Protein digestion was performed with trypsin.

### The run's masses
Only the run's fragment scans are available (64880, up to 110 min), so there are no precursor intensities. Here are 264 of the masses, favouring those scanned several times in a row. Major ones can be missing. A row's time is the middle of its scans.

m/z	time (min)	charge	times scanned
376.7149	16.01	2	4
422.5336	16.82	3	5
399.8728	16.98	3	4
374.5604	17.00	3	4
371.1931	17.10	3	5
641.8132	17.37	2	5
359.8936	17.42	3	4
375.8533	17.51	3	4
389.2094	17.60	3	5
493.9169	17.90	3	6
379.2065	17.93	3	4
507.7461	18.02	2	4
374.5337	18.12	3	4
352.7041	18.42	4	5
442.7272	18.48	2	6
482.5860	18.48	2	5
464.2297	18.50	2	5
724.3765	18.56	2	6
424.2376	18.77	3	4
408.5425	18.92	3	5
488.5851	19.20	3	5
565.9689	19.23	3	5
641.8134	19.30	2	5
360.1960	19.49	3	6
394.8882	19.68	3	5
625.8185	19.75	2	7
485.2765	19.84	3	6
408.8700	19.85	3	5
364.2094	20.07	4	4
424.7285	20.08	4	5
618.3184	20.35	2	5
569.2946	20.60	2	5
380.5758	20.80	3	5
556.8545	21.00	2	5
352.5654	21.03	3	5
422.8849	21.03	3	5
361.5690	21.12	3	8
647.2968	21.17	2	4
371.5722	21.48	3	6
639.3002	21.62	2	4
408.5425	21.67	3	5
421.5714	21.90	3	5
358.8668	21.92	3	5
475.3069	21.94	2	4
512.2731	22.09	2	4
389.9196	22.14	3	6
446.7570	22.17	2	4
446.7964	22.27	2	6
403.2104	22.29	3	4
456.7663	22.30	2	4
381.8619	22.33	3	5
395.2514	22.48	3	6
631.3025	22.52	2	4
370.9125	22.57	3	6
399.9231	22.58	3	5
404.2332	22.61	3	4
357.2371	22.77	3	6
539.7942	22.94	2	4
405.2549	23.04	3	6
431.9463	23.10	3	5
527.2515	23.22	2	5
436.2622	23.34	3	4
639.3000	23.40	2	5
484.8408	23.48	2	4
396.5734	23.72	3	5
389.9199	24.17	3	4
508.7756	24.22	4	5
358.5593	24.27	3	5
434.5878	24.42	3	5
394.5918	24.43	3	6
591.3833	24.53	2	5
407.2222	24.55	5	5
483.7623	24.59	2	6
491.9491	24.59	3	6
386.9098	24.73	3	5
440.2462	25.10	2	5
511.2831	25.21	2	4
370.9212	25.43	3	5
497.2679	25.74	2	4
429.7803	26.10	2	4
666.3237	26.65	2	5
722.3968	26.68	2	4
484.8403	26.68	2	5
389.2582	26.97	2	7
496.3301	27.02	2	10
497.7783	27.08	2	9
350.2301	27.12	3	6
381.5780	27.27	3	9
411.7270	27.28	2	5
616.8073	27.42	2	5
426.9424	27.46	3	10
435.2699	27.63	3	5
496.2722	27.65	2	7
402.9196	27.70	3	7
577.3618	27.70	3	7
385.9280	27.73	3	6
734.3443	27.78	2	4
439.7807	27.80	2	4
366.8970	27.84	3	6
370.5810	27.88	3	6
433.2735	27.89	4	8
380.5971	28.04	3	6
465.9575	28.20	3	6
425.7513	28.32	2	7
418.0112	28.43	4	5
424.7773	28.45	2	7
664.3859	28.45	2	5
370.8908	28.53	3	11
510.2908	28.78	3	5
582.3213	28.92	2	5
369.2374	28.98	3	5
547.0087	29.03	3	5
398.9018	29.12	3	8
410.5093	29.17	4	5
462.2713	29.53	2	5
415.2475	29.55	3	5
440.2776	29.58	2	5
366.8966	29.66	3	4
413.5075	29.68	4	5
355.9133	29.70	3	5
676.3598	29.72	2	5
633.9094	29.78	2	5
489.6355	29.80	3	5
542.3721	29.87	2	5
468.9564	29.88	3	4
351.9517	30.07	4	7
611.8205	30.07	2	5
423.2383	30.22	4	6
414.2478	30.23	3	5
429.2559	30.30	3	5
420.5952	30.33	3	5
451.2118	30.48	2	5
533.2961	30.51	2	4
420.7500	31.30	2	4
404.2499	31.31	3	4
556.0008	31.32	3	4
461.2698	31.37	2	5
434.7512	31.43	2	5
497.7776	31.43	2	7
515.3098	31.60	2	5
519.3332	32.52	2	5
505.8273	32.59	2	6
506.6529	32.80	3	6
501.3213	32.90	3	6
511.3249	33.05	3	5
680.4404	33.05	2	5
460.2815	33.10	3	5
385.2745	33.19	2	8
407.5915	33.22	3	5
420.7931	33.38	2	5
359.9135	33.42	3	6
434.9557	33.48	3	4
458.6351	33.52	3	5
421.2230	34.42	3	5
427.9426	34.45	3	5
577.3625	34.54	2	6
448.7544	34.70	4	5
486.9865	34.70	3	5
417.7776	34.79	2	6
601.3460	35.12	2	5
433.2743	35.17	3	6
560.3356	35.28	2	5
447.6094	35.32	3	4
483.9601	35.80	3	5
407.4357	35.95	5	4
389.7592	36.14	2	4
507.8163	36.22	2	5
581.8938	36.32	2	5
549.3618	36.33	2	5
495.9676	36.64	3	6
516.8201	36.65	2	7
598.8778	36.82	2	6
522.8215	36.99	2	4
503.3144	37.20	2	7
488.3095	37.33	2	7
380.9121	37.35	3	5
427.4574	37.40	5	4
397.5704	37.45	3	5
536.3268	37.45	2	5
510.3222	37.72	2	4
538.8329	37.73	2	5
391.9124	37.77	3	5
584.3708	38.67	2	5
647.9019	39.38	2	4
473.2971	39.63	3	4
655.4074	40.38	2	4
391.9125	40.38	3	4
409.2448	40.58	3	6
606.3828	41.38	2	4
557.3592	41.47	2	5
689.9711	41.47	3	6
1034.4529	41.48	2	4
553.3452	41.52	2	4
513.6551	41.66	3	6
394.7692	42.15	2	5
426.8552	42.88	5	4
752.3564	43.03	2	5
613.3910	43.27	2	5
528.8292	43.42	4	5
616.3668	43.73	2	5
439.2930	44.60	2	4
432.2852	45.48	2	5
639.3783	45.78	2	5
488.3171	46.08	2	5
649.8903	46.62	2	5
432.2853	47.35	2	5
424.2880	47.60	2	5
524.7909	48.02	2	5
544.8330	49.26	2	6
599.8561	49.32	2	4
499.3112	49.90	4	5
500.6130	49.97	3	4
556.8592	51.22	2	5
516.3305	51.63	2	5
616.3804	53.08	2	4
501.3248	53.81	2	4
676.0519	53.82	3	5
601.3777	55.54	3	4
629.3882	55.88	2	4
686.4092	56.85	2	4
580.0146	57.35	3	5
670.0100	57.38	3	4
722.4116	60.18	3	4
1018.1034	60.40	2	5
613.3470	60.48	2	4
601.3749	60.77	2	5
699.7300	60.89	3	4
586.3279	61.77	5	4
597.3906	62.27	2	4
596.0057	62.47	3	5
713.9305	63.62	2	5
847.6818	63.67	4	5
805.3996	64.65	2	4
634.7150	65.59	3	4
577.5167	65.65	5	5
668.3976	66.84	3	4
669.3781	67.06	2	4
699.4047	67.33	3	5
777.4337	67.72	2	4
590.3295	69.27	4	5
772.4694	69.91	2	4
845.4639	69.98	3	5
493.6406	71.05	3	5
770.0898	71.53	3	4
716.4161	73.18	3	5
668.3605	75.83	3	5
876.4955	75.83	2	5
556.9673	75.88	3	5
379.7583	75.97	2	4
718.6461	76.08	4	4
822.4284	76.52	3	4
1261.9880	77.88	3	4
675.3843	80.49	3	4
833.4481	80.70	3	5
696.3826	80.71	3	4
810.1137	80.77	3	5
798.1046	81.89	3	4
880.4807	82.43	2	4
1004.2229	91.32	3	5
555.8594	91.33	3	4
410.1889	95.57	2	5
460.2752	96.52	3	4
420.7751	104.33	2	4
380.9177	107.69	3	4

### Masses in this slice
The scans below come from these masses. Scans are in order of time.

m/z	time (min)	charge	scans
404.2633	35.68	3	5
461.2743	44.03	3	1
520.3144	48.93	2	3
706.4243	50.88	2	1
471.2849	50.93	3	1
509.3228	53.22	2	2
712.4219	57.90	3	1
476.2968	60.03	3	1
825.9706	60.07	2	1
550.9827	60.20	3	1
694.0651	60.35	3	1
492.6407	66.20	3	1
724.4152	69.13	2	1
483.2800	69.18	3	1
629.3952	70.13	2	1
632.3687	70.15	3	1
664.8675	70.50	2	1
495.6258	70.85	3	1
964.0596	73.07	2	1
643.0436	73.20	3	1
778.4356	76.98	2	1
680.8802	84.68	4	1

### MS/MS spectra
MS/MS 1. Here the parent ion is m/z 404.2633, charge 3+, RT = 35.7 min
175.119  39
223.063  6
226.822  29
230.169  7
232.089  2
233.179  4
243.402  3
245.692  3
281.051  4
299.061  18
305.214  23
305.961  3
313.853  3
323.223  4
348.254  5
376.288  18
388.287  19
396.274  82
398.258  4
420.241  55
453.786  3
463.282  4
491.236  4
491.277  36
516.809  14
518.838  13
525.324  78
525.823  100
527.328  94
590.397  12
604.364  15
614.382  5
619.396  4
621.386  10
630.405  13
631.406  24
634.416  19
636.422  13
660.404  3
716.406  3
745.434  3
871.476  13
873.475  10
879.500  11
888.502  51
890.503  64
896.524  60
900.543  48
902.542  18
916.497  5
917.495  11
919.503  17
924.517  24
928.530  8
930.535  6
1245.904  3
Ion assignments: none
Ranking: no reliable match

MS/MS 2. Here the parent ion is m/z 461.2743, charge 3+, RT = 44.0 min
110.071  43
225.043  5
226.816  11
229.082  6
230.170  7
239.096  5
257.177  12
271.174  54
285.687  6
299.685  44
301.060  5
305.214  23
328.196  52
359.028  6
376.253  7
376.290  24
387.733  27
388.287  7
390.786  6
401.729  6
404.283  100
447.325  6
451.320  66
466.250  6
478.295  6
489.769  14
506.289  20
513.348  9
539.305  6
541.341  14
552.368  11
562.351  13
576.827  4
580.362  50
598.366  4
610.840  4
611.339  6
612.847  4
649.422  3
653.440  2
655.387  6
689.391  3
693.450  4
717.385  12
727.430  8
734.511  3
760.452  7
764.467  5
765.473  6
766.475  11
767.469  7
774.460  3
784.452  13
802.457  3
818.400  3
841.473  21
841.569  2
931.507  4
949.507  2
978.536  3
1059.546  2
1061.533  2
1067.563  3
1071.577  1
Ion assignments: 110.071 -> H immonium, 271.174 -> b2++, 299.685 -> b3++, 305.214 -> tag ion, 328.196 -> b4++, 376.290 -> a1, 401.729 -> b5++, 404.283 -> b1, 451.320 -> y1, 466.250 -> b6++, 489.769 -> y6++, 513.348 -> a2, 541.341 -> b2, 562.351 -> y2-H2O, 580.362 -> y2, 598.366 -> b3, 655.387 -> b4, 727.430 -> y3, 774.460 -> a5, 784.452 -> y4, 802.457 -> b5, 841.473 -> y5, 978.536 -> y6
Ranking:
#1 [TMTpro]-VHGGFEK[TMTpro], very high

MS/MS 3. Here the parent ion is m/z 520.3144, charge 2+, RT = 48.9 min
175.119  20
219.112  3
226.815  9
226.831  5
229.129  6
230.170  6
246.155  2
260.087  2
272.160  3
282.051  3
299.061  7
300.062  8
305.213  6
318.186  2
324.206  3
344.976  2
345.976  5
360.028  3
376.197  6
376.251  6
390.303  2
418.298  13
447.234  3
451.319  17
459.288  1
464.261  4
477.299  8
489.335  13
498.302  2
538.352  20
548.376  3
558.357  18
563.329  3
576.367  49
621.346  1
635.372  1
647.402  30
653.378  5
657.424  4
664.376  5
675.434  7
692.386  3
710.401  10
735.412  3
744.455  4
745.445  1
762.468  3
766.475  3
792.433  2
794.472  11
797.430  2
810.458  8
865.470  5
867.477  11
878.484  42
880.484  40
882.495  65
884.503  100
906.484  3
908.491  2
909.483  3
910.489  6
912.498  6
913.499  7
Ion assignments: 175.119 -> y1, 229.129 -> y2-NH3, 246.155 -> y2, 272.160 -> internal TVA, 305.213 -> tag ion, 376.197 -> y3-NH3, 376.251 -> b1, 447.234 -> y4-NH3, 459.288 -> b2-H2O, 464.261 -> y4, 477.299 -> b2, 548.376 -> a3, 558.357 -> b3-H2O, 563.329 -> y5, 576.367 -> b3, 647.402 -> b4, 664.376 -> y6, 766.475 -> a5, 794.472 -> b5
Ranking:
#1 [TMTpro]-ATVAFAR, very high

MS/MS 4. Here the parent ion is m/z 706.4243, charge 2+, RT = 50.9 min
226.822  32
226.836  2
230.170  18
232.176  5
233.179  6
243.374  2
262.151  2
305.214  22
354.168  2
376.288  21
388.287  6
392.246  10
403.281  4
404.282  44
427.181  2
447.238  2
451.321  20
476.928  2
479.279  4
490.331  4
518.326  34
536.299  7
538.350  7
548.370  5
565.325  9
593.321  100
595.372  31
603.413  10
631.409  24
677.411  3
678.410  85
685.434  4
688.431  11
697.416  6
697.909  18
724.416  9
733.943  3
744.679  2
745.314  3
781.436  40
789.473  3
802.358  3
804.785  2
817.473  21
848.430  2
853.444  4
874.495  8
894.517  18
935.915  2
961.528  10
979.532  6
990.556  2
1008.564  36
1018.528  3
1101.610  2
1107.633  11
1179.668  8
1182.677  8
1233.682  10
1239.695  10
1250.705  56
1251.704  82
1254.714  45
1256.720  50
Ion assignments: 305.214 -> tag ion, 376.288 -> a1, 404.282 -> b1, 451.321 -> y1, 490.331 -> a2, 518.326 -> b2, 538.350 -> y2, 595.372 -> y3, 603.413 -> a3, 631.409 -> b3, 688.431 -> b4, 697.416 -> prec-H2O++, 697.909 -> prec-NH3++, 724.416 -> y4, 781.436 -> y5, 789.473 -> a5, 817.473 -> b5, 874.495 -> b6, 894.517 -> y6, 961.528 -> b7, 990.556 -> y7-H2O, 1008.564 -> y7
Ranking:
#1 [TMTpro]-VNLGEGSK[TMTpro], very high

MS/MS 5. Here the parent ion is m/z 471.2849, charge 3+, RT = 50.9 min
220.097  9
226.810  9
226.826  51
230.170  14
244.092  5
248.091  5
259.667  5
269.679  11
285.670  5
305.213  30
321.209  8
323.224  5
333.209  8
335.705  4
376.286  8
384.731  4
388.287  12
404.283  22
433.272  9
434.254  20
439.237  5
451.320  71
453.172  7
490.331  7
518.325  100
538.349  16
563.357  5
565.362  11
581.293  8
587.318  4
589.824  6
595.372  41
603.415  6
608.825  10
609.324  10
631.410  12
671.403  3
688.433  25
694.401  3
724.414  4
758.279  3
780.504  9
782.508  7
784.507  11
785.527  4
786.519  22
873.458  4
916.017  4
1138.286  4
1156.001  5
Same neutral mass as scan 4, in a different charge state and at about the same time. Shared peaks include scan 4's b1, b2, b3, b4, y1, y2, y3 and y4.
Ion assignments: 244.092 -> internal GEG, 269.679 -> y2++, 305.213 -> tag ion, 376.286 -> a1, 404.283 -> b1, 451.320 -> y1, 490.331 -> a2, 518.325 -> b2, 538.349 -> y2, 595.372 -> y3, 603.415 -> a3, 631.410 -> b3, 671.403 -> b4-NH3, 688.433 -> b4, 724.414 -> y4
Ranking:
#1 [TMTpro]-VNLGEGSK[TMTpro], very high

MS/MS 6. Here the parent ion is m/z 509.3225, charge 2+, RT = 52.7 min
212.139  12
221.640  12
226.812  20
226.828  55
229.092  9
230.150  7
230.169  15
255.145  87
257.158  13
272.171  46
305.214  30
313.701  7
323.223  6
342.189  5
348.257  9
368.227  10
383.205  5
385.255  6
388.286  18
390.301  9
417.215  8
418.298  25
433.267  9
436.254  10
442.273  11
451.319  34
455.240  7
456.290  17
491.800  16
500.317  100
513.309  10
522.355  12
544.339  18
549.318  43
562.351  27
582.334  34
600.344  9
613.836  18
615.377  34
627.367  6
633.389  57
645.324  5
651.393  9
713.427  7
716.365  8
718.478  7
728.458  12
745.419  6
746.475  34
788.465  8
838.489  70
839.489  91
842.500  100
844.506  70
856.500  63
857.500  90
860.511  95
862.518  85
Ion assignments: 255.145 -> y2-NH3, 257.158 -> y5++, 272.171 -> y2, 305.214 -> tag ion, 368.227 -> y3-NH3, 385.255 -> y3, 390.301 -> a1, 418.298 -> b1, 456.290 -> y4, 500.317 -> prec-H2O++, 513.309 -> y5, 544.339 -> b3-H2O, 562.351 -> b3, 582.334 -> y6-H2O, 600.344 -> y6, 615.377 -> b4-H2O, 633.389 -> b4, 718.478 -> a5, 728.458 -> b5-H2O, 746.475 -> b5
Ranking:
#1 [TMTpro]-LSGALPR, high

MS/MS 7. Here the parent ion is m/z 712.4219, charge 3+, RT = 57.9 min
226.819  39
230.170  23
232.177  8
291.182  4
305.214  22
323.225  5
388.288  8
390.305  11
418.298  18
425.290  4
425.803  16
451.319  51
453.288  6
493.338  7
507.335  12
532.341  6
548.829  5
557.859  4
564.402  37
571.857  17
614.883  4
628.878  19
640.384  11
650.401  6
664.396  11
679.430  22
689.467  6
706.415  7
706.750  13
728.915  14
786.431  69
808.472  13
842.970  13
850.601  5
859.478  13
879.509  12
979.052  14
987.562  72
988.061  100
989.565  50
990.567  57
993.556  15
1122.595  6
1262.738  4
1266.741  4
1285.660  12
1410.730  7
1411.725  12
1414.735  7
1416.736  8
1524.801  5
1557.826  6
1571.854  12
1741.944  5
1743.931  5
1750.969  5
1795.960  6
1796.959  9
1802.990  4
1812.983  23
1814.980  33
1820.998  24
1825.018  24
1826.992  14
Ion assignments: 305.214 -> tag ion, 390.305 -> a1, 418.298 -> b1, 425.803 -> b2++, 451.319 -> y1, 507.335 -> b3++, 564.402 -> y2, 571.857 -> b4++, 628.878 -> b5++, 664.396 -> b6++, 679.430 -> y3, 706.415 -> prec-H2O+++, 706.750 -> prec-NH3+++, 728.915 -> b7++, 786.431 -> b8++, 808.472 -> y4, 842.970 -> b9++, 850.601 -> b2, 859.478 -> y9++, 879.509 -> y5, 993.556 -> y6, 1122.595 -> y7, 1285.660 -> y8, 1571.854 -> b8
Ranking:
#1 [TMTpro]-LK[TMTpro]YENAEDIK[TMTpro], very high

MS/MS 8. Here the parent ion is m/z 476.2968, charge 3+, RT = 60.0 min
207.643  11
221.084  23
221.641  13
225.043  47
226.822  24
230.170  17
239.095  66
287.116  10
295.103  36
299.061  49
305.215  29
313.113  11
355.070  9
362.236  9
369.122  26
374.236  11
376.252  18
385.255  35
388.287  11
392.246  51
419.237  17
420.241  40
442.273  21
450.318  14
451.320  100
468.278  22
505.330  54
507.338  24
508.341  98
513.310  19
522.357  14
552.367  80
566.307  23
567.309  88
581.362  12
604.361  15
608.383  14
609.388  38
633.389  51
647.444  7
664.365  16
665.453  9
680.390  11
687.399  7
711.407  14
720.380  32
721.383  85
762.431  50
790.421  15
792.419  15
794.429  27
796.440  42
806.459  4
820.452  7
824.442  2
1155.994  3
Ion assignments: 305.215 -> tag ion, 392.246 -> b1, 451.320 -> y1, 505.330 -> b2, 552.367 -> y2, 633.389 -> b3, 647.444 -> y3-H2O, 665.453 -> y3, 762.431 -> b4
Ranking:
#1 [TMTpro]-SLQELTK[TMTpro], very high
Likely also present: [TMTpro]-DFPGVTGK[TMTpro] (3+), giving 508.341 -> y2, 567.309 -> b2, 609.388 -> y3, 664.365 -> b3, 721.383 -> b4, 820.452 -> b5

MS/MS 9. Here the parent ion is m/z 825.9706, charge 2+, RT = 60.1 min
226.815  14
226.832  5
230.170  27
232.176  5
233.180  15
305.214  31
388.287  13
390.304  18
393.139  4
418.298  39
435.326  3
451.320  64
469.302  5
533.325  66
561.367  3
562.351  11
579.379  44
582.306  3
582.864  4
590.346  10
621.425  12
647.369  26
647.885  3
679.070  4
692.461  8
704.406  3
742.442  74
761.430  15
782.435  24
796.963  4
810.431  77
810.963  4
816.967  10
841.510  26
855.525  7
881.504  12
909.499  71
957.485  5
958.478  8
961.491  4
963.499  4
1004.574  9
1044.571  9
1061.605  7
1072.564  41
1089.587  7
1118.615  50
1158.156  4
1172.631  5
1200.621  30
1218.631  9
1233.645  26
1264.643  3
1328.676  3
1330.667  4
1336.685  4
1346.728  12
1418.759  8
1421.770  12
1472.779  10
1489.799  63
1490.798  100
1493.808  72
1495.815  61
Ion assignments: 305.214 -> tag ion, 390.304 -> a1, 393.139 -> internal DGGY, 418.298 -> b1, 451.320 -> y1, 533.325 -> b2, 561.367 -> y2-H2O, 562.351 -> a3, 579.379 -> y2, 590.346 -> b3, 647.369 -> b4, 742.442 -> y3, 782.435 -> a5, 810.431 -> b5, 816.967 -> prec-H2O++, 841.510 -> y4, 881.504 -> a6, 909.499 -> b6, 1004.574 -> y5, 1044.571 -> y6-NH3, 1072.564 -> b7, 1118.615 -> y7, 1172.631 -> a8, 1200.621 -> b8, 1233.645 -> y8
Ranking:
#1 [TMTpro]-LDGGYVYQK[TMTpro], very high

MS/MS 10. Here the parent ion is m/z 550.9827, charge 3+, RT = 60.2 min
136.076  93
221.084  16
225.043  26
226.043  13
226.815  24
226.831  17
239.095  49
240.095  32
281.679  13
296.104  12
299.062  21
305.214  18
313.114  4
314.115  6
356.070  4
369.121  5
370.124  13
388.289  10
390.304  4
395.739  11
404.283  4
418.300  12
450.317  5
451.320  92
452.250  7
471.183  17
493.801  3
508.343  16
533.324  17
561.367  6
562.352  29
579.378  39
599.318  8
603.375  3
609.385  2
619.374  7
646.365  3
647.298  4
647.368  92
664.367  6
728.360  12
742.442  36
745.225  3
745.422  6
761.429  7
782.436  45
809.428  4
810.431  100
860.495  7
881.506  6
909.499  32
The same neutral mass as scan 9, in a different charge state and at about the same time. Shared peaks include scan 9's b1, b2, b4, b5, b6, y1, y2 and y3.
Ion assignments: 136.076 -> Y immonium, 281.679 -> y2-NH3++, 305.214 -> tag ion, 390.304 -> a1, 418.300 -> b1, 451.320 -> y1, 533.324 -> b2, 561.367 -> y2-H2O, 562.352 -> a3, 579.378 -> y2, 619.374 -> a4, 647.368 -> b4, 742.442 -> y3, 782.436 -> a5, 810.431 -> b5, 881.506 -> a6, 909.499 -> b6
Ranking:
#1 [TMTpro]-LDGGYVYQK[TMTpro], very high

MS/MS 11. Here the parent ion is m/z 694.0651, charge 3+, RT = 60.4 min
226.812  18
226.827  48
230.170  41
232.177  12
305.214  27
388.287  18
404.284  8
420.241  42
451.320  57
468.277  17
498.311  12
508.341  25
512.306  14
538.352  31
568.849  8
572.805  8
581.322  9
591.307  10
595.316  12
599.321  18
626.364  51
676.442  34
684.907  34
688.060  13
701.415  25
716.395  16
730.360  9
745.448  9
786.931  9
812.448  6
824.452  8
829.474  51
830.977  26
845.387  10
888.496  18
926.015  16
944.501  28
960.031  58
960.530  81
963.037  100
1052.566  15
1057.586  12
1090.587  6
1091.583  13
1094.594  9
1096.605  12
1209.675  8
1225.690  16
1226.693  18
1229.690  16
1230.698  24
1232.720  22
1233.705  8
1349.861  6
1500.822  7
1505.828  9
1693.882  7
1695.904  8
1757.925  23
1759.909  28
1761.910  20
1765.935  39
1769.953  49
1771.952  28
Ion assignments: none
Ranking: unknown

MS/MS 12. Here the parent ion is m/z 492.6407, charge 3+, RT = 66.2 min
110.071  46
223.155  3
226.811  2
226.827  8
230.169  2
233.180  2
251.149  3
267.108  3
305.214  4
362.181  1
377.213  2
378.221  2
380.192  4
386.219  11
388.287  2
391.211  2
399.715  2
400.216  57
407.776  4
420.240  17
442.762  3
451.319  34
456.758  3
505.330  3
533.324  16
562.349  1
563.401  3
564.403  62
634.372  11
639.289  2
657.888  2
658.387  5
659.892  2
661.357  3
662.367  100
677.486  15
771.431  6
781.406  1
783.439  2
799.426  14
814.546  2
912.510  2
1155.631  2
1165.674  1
Ion assignments: 110.071 -> H immonium, 223.155 -> internal HI-CO, 251.149 -> internal HI, 267.108 -> internal EH, 305.214 -> tag ion, 362.181 -> internal LEH-H2O, 380.192 -> internal LEH, 391.211 -> b4-H2O++, 400.216 -> b4++, 407.776 -> y4++, 420.240 -> b1, 451.319 -> y1, 456.758 -> b5++, 505.330 -> a2, 533.324 -> b2, 564.403 -> y2, 634.372 -> a3, 662.367 -> b3, 677.486 -> y3, 771.431 -> a4, 799.426 -> b4, 814.546 -> y4, 912.510 -> b5
Ranking:
#1 [TMTpro]-DLEHILK[TMTpro], very high

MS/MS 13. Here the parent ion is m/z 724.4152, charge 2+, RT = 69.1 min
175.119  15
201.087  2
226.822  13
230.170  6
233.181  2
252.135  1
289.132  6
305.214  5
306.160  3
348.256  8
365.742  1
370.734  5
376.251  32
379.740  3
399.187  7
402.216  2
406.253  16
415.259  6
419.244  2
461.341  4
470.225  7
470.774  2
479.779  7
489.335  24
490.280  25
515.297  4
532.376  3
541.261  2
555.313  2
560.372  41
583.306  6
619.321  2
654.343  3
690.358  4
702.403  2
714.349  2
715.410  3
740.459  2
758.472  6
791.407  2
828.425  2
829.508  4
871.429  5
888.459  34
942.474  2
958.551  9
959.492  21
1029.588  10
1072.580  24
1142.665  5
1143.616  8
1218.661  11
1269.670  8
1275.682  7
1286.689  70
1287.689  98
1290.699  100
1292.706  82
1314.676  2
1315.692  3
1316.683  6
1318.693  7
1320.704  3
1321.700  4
Ion assignments: 175.119 -> y1, 289.132 -> y2-NH3, 305.214 -> tag ion, 306.160 -> y2, 348.256 -> a1, 376.251 -> b1, 399.187 -> internal PTAE, 402.216 -> y3-NH3, 419.244 -> y3, 461.341 -> a2, 470.225 -> internal PTAEA, 489.335 -> b2, 490.280 -> y4, 532.376 -> a3, 560.372 -> b3, 583.306 -> internal PTAEAL, 619.321 -> y5, 690.358 -> y6, 715.410 -> prec-H2O++, 740.459 -> b5-H2O, 758.472 -> b5, 791.407 -> y7, 829.508 -> b6, 871.429 -> y8-NH3, 888.459 -> y8, 942.474 -> y9-NH3, 958.551 -> b7, 959.492 -> y9, 1029.588 -> b8, 1072.580 -> y10, 1142.665 -> b9
Ranking:
#1 [TMTpro]-ALAPTAEALMR, very high

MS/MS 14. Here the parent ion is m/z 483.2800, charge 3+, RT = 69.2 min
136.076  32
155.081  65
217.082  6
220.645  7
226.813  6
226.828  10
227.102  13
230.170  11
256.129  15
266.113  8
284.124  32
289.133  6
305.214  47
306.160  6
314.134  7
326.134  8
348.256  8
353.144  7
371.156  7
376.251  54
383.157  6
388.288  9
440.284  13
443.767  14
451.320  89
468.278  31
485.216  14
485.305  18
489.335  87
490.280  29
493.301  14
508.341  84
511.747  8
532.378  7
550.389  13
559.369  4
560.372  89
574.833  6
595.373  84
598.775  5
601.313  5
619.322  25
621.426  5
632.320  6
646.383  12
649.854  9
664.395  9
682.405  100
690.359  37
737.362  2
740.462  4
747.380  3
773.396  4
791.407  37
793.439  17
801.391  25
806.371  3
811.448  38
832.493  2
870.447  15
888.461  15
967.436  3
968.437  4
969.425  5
The same neutral mass as scan 13, in a different charge state and at about the same time. Recurring here: that scan's b2, b3, y2, y4, y5, y6, y7 and y8.
Ion assignments: 289.133 -> y2-NH3, 305.214 -> tag ion, 306.160 -> y2, 348.256 -> a1, 376.251 -> b1, 489.335 -> b2, 490.280 -> y4, 532.378 -> a3, 560.372 -> b3, 601.313 -> y5-H2O, 619.322 -> y5, 690.359 -> y6, 740.462 -> b5-H2O, 773.396 -> y7-H2O, 791.407 -> y7, 870.447 -> y8-H2O, 888.461 -> y8
Ranking:
#1 [TMTpro]-ALAPTAEALMR, very high

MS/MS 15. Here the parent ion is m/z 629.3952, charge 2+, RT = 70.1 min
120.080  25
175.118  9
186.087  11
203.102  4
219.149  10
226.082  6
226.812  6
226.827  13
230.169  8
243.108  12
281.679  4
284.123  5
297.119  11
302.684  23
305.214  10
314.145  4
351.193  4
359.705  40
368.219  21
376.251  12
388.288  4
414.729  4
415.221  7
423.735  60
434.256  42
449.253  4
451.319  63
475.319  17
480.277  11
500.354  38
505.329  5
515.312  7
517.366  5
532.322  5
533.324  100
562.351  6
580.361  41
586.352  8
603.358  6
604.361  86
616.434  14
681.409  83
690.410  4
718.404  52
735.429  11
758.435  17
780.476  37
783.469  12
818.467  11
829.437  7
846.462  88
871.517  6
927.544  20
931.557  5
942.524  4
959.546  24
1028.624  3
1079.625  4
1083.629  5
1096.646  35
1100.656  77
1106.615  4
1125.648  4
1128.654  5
Ion assignments: 175.118 -> y1, 305.214 -> tag ion, 376.251 -> b1, 475.319 -> b2, 500.354 -> y4, 758.435 -> b5, 783.469 -> y7, 871.517 -> b6
Ranking:
#1 [TMTpro]-AVPADLLVR, high
Likely also present: [TMTpro]-EVANQLFVTEK[TMTpro] (3+), giving 451.319 -> y1, 533.324 -> b2, 580.361 -> y2, 604.361 -> b3, 681.409 -> y3, 718.404 -> b4, 780.476 -> y4, 846.462 -> b5, 927.544 -> y5, 959.546 -> b6, 1106.615 -> b7

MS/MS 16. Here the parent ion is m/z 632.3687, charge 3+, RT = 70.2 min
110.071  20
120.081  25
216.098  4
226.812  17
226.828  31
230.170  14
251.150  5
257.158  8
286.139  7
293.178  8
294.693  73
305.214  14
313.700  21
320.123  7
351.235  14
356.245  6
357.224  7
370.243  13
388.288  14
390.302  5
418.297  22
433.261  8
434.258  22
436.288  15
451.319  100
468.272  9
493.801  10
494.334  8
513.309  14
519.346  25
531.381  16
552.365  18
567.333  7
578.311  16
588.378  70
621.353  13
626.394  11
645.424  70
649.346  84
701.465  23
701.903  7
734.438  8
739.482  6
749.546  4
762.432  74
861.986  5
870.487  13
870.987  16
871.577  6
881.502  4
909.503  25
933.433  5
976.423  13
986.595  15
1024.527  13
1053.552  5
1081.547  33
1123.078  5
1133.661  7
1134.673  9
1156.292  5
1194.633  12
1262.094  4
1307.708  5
Ion assignments: 110.071 -> H immonium, 120.081 -> F immonium, 216.098 -> internal SGA, 251.150 -> internal IH, 286.139 -> internal N[Deamidated]GI, 294.693 -> y2++, 305.214 -> tag ion, 320.123 -> internal FN[Deamidated]G, 351.235 -> y3++, 434.258 -> b1, 436.288 -> y5++, 451.319 -> y1, 493.801 -> y6++, 567.333 -> y7++, 578.311 -> b3, 588.378 -> y2, 621.353 -> a4, 649.346 -> b4, 701.465 -> y3, 734.438 -> a5, 762.432 -> b5, 881.502 -> a6, 909.503 -> b6, 986.595 -> y6, 1024.527 -> b7, 1053.552 -> a8, 1081.547 -> b8, 1133.661 -> y7, 1134.673 -> y7 M+1, 1194.633 -> b9, 1307.708 -> b10
Ranking:
#1 [TMTpro]-ESGAIFN[Deamidated]GIIHK[TMTpro], very high

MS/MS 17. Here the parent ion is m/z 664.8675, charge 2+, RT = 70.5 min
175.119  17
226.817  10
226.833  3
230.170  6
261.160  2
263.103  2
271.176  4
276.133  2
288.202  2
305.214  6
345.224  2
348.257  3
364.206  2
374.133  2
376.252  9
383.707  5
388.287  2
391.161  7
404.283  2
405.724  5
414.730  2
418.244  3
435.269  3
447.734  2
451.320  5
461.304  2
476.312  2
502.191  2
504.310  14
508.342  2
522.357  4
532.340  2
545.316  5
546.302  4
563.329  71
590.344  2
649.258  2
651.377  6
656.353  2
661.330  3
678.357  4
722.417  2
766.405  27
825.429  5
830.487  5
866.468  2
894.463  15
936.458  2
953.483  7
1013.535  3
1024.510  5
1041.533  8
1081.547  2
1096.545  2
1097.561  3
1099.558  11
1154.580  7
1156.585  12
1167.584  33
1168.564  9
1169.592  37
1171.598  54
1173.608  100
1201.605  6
Ion assignments: 175.119 -> y1, 271.176 -> y2-NH3, 288.202 -> y2, 305.214 -> tag ion, 348.257 -> a1, 376.252 -> b1, 391.161 -> internal QFD, 418.244 -> y3-NH3, 435.269 -> y3, 476.312 -> a2, 504.310 -> b2, 545.316 -> y4-H2O, 546.302 -> y4-NH3, 563.329 -> y4, 651.377 -> b3, 656.353 -> prec-NH3++, 661.330 -> y5-NH3, 678.357 -> y5, 766.405 -> b4, 825.429 -> y6, 866.468 -> a5, 894.463 -> b5, 936.458 -> y7-NH3, 953.483 -> y7, 1013.535 -> a6, 1024.510 -> b6-NH3, 1041.533 -> b6
Ranking:
#1 [TMTpro]-AQFDQFLR, very high

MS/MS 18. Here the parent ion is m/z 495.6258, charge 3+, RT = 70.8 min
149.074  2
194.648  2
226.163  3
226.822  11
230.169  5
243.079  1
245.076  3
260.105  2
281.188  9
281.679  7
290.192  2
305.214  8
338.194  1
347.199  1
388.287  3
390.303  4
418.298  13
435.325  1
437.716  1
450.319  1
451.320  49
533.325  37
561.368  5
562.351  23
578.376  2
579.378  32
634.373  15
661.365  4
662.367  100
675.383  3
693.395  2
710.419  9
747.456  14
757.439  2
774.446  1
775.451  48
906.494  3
Ion assignments: 226.163 -> y1++, 245.076 -> internal DE, 260.105 -> internal MQ, 281.679 -> y2-NH3++, 290.192 -> y2++, 305.214 -> tag ion, 347.199 -> y3-NH3++, 390.303 -> a1, 418.298 -> b1, 451.320 -> y1, 533.325 -> b2, 561.368 -> y2-H2O, 562.351 -> y2-NH3, 579.378 -> y2, 634.373 -> a3, 662.367 -> b3, 693.395 -> y3-NH3, 710.419 -> y3, 747.456 -> a4, 757.439 -> b4-H2O, 775.451 -> b4, 906.494 -> b5
Ranking:
#1 [TMTpro]-IDELMQK[TMTpro], very high

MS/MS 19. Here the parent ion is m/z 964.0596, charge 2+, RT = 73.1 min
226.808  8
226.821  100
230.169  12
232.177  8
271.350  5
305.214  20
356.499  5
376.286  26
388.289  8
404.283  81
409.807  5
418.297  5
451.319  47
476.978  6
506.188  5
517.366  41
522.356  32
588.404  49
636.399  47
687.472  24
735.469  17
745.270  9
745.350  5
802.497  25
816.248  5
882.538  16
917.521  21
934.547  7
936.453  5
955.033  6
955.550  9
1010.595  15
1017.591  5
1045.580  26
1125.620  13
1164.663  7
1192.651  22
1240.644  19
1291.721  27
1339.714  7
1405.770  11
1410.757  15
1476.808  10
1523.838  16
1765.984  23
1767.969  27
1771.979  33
Ion assignments: 305.214 -> tag ion, 376.286 -> a1, 404.283 -> b1, 451.319 -> y1, 506.188 -> internal DDQF, 517.366 -> b2, 522.356 -> y2, 588.404 -> b3, 636.399 -> y3, 687.472 -> b4, 735.469 -> y4, 802.497 -> b5, 882.538 -> y5, 917.521 -> b6, 955.550 -> prec-NH3++, 1010.595 -> y6, 1017.591 -> a7, 1045.580 -> b7, 1125.620 -> y7, 1164.663 -> a8, 1192.651 -> b8, 1240.644 -> y8, 1291.721 -> b9, 1339.714 -> y9, 1405.770 -> b10, 1410.757 -> y10, 1476.808 -> b11, 1523.838 -> y11
Ranking:
#1 [TMTpro]-VIAVDDQFVNAK[TMTpro], very high

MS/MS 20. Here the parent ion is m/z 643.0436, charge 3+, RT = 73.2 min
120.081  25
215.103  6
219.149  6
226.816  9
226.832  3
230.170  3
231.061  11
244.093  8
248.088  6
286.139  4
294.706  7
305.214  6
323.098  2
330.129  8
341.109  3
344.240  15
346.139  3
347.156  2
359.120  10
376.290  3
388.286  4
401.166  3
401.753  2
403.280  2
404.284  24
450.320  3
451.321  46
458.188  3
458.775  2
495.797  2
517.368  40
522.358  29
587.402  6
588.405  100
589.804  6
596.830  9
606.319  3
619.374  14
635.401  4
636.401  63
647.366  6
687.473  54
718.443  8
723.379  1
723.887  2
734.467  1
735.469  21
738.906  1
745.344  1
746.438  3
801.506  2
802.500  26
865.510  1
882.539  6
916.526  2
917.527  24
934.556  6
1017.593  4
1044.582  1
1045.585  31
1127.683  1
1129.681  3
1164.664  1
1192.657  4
The same neutral mass as scan 19, at another charge and at about the same time. The peaks in common include scan 19's b6, b7, b8, y1, y2, y3, y4 and y5.
Ion assignments: 120.081 -> F immonium, 215.103 -> internal VD, 231.061 -> internal DD, 244.093 -> internal DQ, 286.139 -> internal AVD, 305.214 -> tag ion, 330.129 -> internal VDD, 359.120 -> internal DDQ, 376.290 -> a1, 401.166 -> internal AVDD, 404.284 -> b1, 451.321 -> y1, 458.188 -> internal VDDQ, 517.368 -> b2, 522.358 -> y2, 588.405 -> b3, 619.374 -> y3-NH3, 636.401 -> y3, 687.473 -> b4, 718.443 -> y4-NH3, 735.469 -> y4, 802.500 -> b5, 865.510 -> y5-NH3, 882.539 -> y5, 917.527 -> b6, 1017.593 -> a7, 1045.585 -> b7, 1164.664 -> a8, 1192.657 -> b8
Ranking:
#1 [TMTpro]-VIAVDDQFVNAK[TMTpro], very high

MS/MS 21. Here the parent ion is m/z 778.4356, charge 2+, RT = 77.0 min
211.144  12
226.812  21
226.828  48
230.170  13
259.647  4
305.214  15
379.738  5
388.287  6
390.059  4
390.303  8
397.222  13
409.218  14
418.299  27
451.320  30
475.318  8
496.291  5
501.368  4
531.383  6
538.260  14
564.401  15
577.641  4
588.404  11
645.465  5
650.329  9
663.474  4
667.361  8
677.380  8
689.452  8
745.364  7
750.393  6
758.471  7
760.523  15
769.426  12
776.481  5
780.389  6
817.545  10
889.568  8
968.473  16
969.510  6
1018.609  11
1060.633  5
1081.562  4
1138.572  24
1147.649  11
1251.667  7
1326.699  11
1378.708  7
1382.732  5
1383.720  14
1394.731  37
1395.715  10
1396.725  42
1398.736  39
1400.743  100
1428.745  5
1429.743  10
Ion assignments: 305.214 -> tag ion, 390.303 -> a1, 409.218 -> y3, 418.299 -> b1, 475.318 -> b2, 538.260 -> y4, 588.404 -> b3, 689.452 -> b4, 758.471 -> b5-H2O, 769.426 -> prec-H2O++, 776.481 -> b5, 780.389 -> y6, 889.568 -> b6, 968.473 -> y8, 1018.609 -> b7, 1081.562 -> y9, 1138.572 -> y10, 1147.649 -> b8
Ranking:
#1 [TMTpro]-LGITSLEEYAR, very high

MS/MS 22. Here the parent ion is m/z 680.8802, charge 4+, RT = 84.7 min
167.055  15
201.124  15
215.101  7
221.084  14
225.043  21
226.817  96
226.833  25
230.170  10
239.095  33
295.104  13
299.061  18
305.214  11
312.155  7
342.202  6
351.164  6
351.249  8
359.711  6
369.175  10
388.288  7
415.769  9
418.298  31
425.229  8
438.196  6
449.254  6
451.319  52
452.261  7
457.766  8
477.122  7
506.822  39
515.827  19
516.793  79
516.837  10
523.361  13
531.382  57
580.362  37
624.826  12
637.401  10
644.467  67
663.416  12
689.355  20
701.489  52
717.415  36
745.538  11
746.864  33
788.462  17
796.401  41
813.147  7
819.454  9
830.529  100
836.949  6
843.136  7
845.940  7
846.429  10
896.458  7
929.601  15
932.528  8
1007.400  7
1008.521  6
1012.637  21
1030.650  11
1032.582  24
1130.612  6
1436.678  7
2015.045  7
Ion assignments: 201.124 -> internal VT, 215.101 -> internal VD, 305.214 -> tag ion, 418.298 -> b1, 451.319 -> y1, 516.793 -> y6++, 531.382 -> b2, 580.362 -> y2, 624.826 -> y8++, 644.467 -> b3, 689.355 -> y9++, 701.489 -> b4, 717.415 -> y3, 746.864 -> y10++, 788.462 -> y4, 796.401 -> y11++, 830.529 -> b5, 845.940 -> y12++, 896.458 -> y13++, 929.601 -> b6, 1012.637 -> b7-H2O, 1030.650 -> b7, 1032.582 -> y6
Ranking:
#1 [TMTpro]-ILIGEVTVVDESEPFAHEK[TMTpro], very high

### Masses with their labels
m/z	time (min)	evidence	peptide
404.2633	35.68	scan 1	unassigned
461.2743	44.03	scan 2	[TMTpro]-VHGGFEK[TMTpro]
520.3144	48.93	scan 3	[TMTpro]-ATVAFAR
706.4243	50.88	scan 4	[TMTpro]-VNLGEGSK[TMTpro]
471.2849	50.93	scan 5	[TMTpro]-VNLGEGSK[TMTpro]
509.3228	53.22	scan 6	[TMTpro]-LSGALPR
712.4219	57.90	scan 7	[TMTpro]-LK[TMTpro]YENAEDIK[TMTpro]
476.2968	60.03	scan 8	[TMTpro]-SLQELTK[TMTpro]
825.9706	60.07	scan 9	[TMTpro]-LDGGYVYQK[TMTpro]
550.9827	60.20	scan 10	[TMTpro]-LDGGYVYQK[TMTpro]
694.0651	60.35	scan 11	unassigned
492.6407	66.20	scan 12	[TMTpro]-DLEHILK[TMTpro]
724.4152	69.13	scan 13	[TMTpro]-ALAPTAEALMR
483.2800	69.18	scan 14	[TMTpro]-ALAPTAEALMR
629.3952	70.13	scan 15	[TMTpro]-AVPADLLVR
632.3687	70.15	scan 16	[TMTpro]-ESGAIFN[Deamidated]GIIHK[TMTpro]
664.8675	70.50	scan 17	[TMTpro]-AQFDQFLR
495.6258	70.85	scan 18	[TMTpro]-IDELMQK[TMTpro]
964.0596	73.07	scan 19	[TMTpro]-VIAVDDQFVNAK[TMTpro]
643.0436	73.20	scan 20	[TMTpro]-VIAVDDQFVNAK[TMTpro]
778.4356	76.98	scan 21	[TMTpro]-LGITSLEEYAR
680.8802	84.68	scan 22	[TMTpro]-ILIGEVTVVDESEPFAHEK[TMTpro]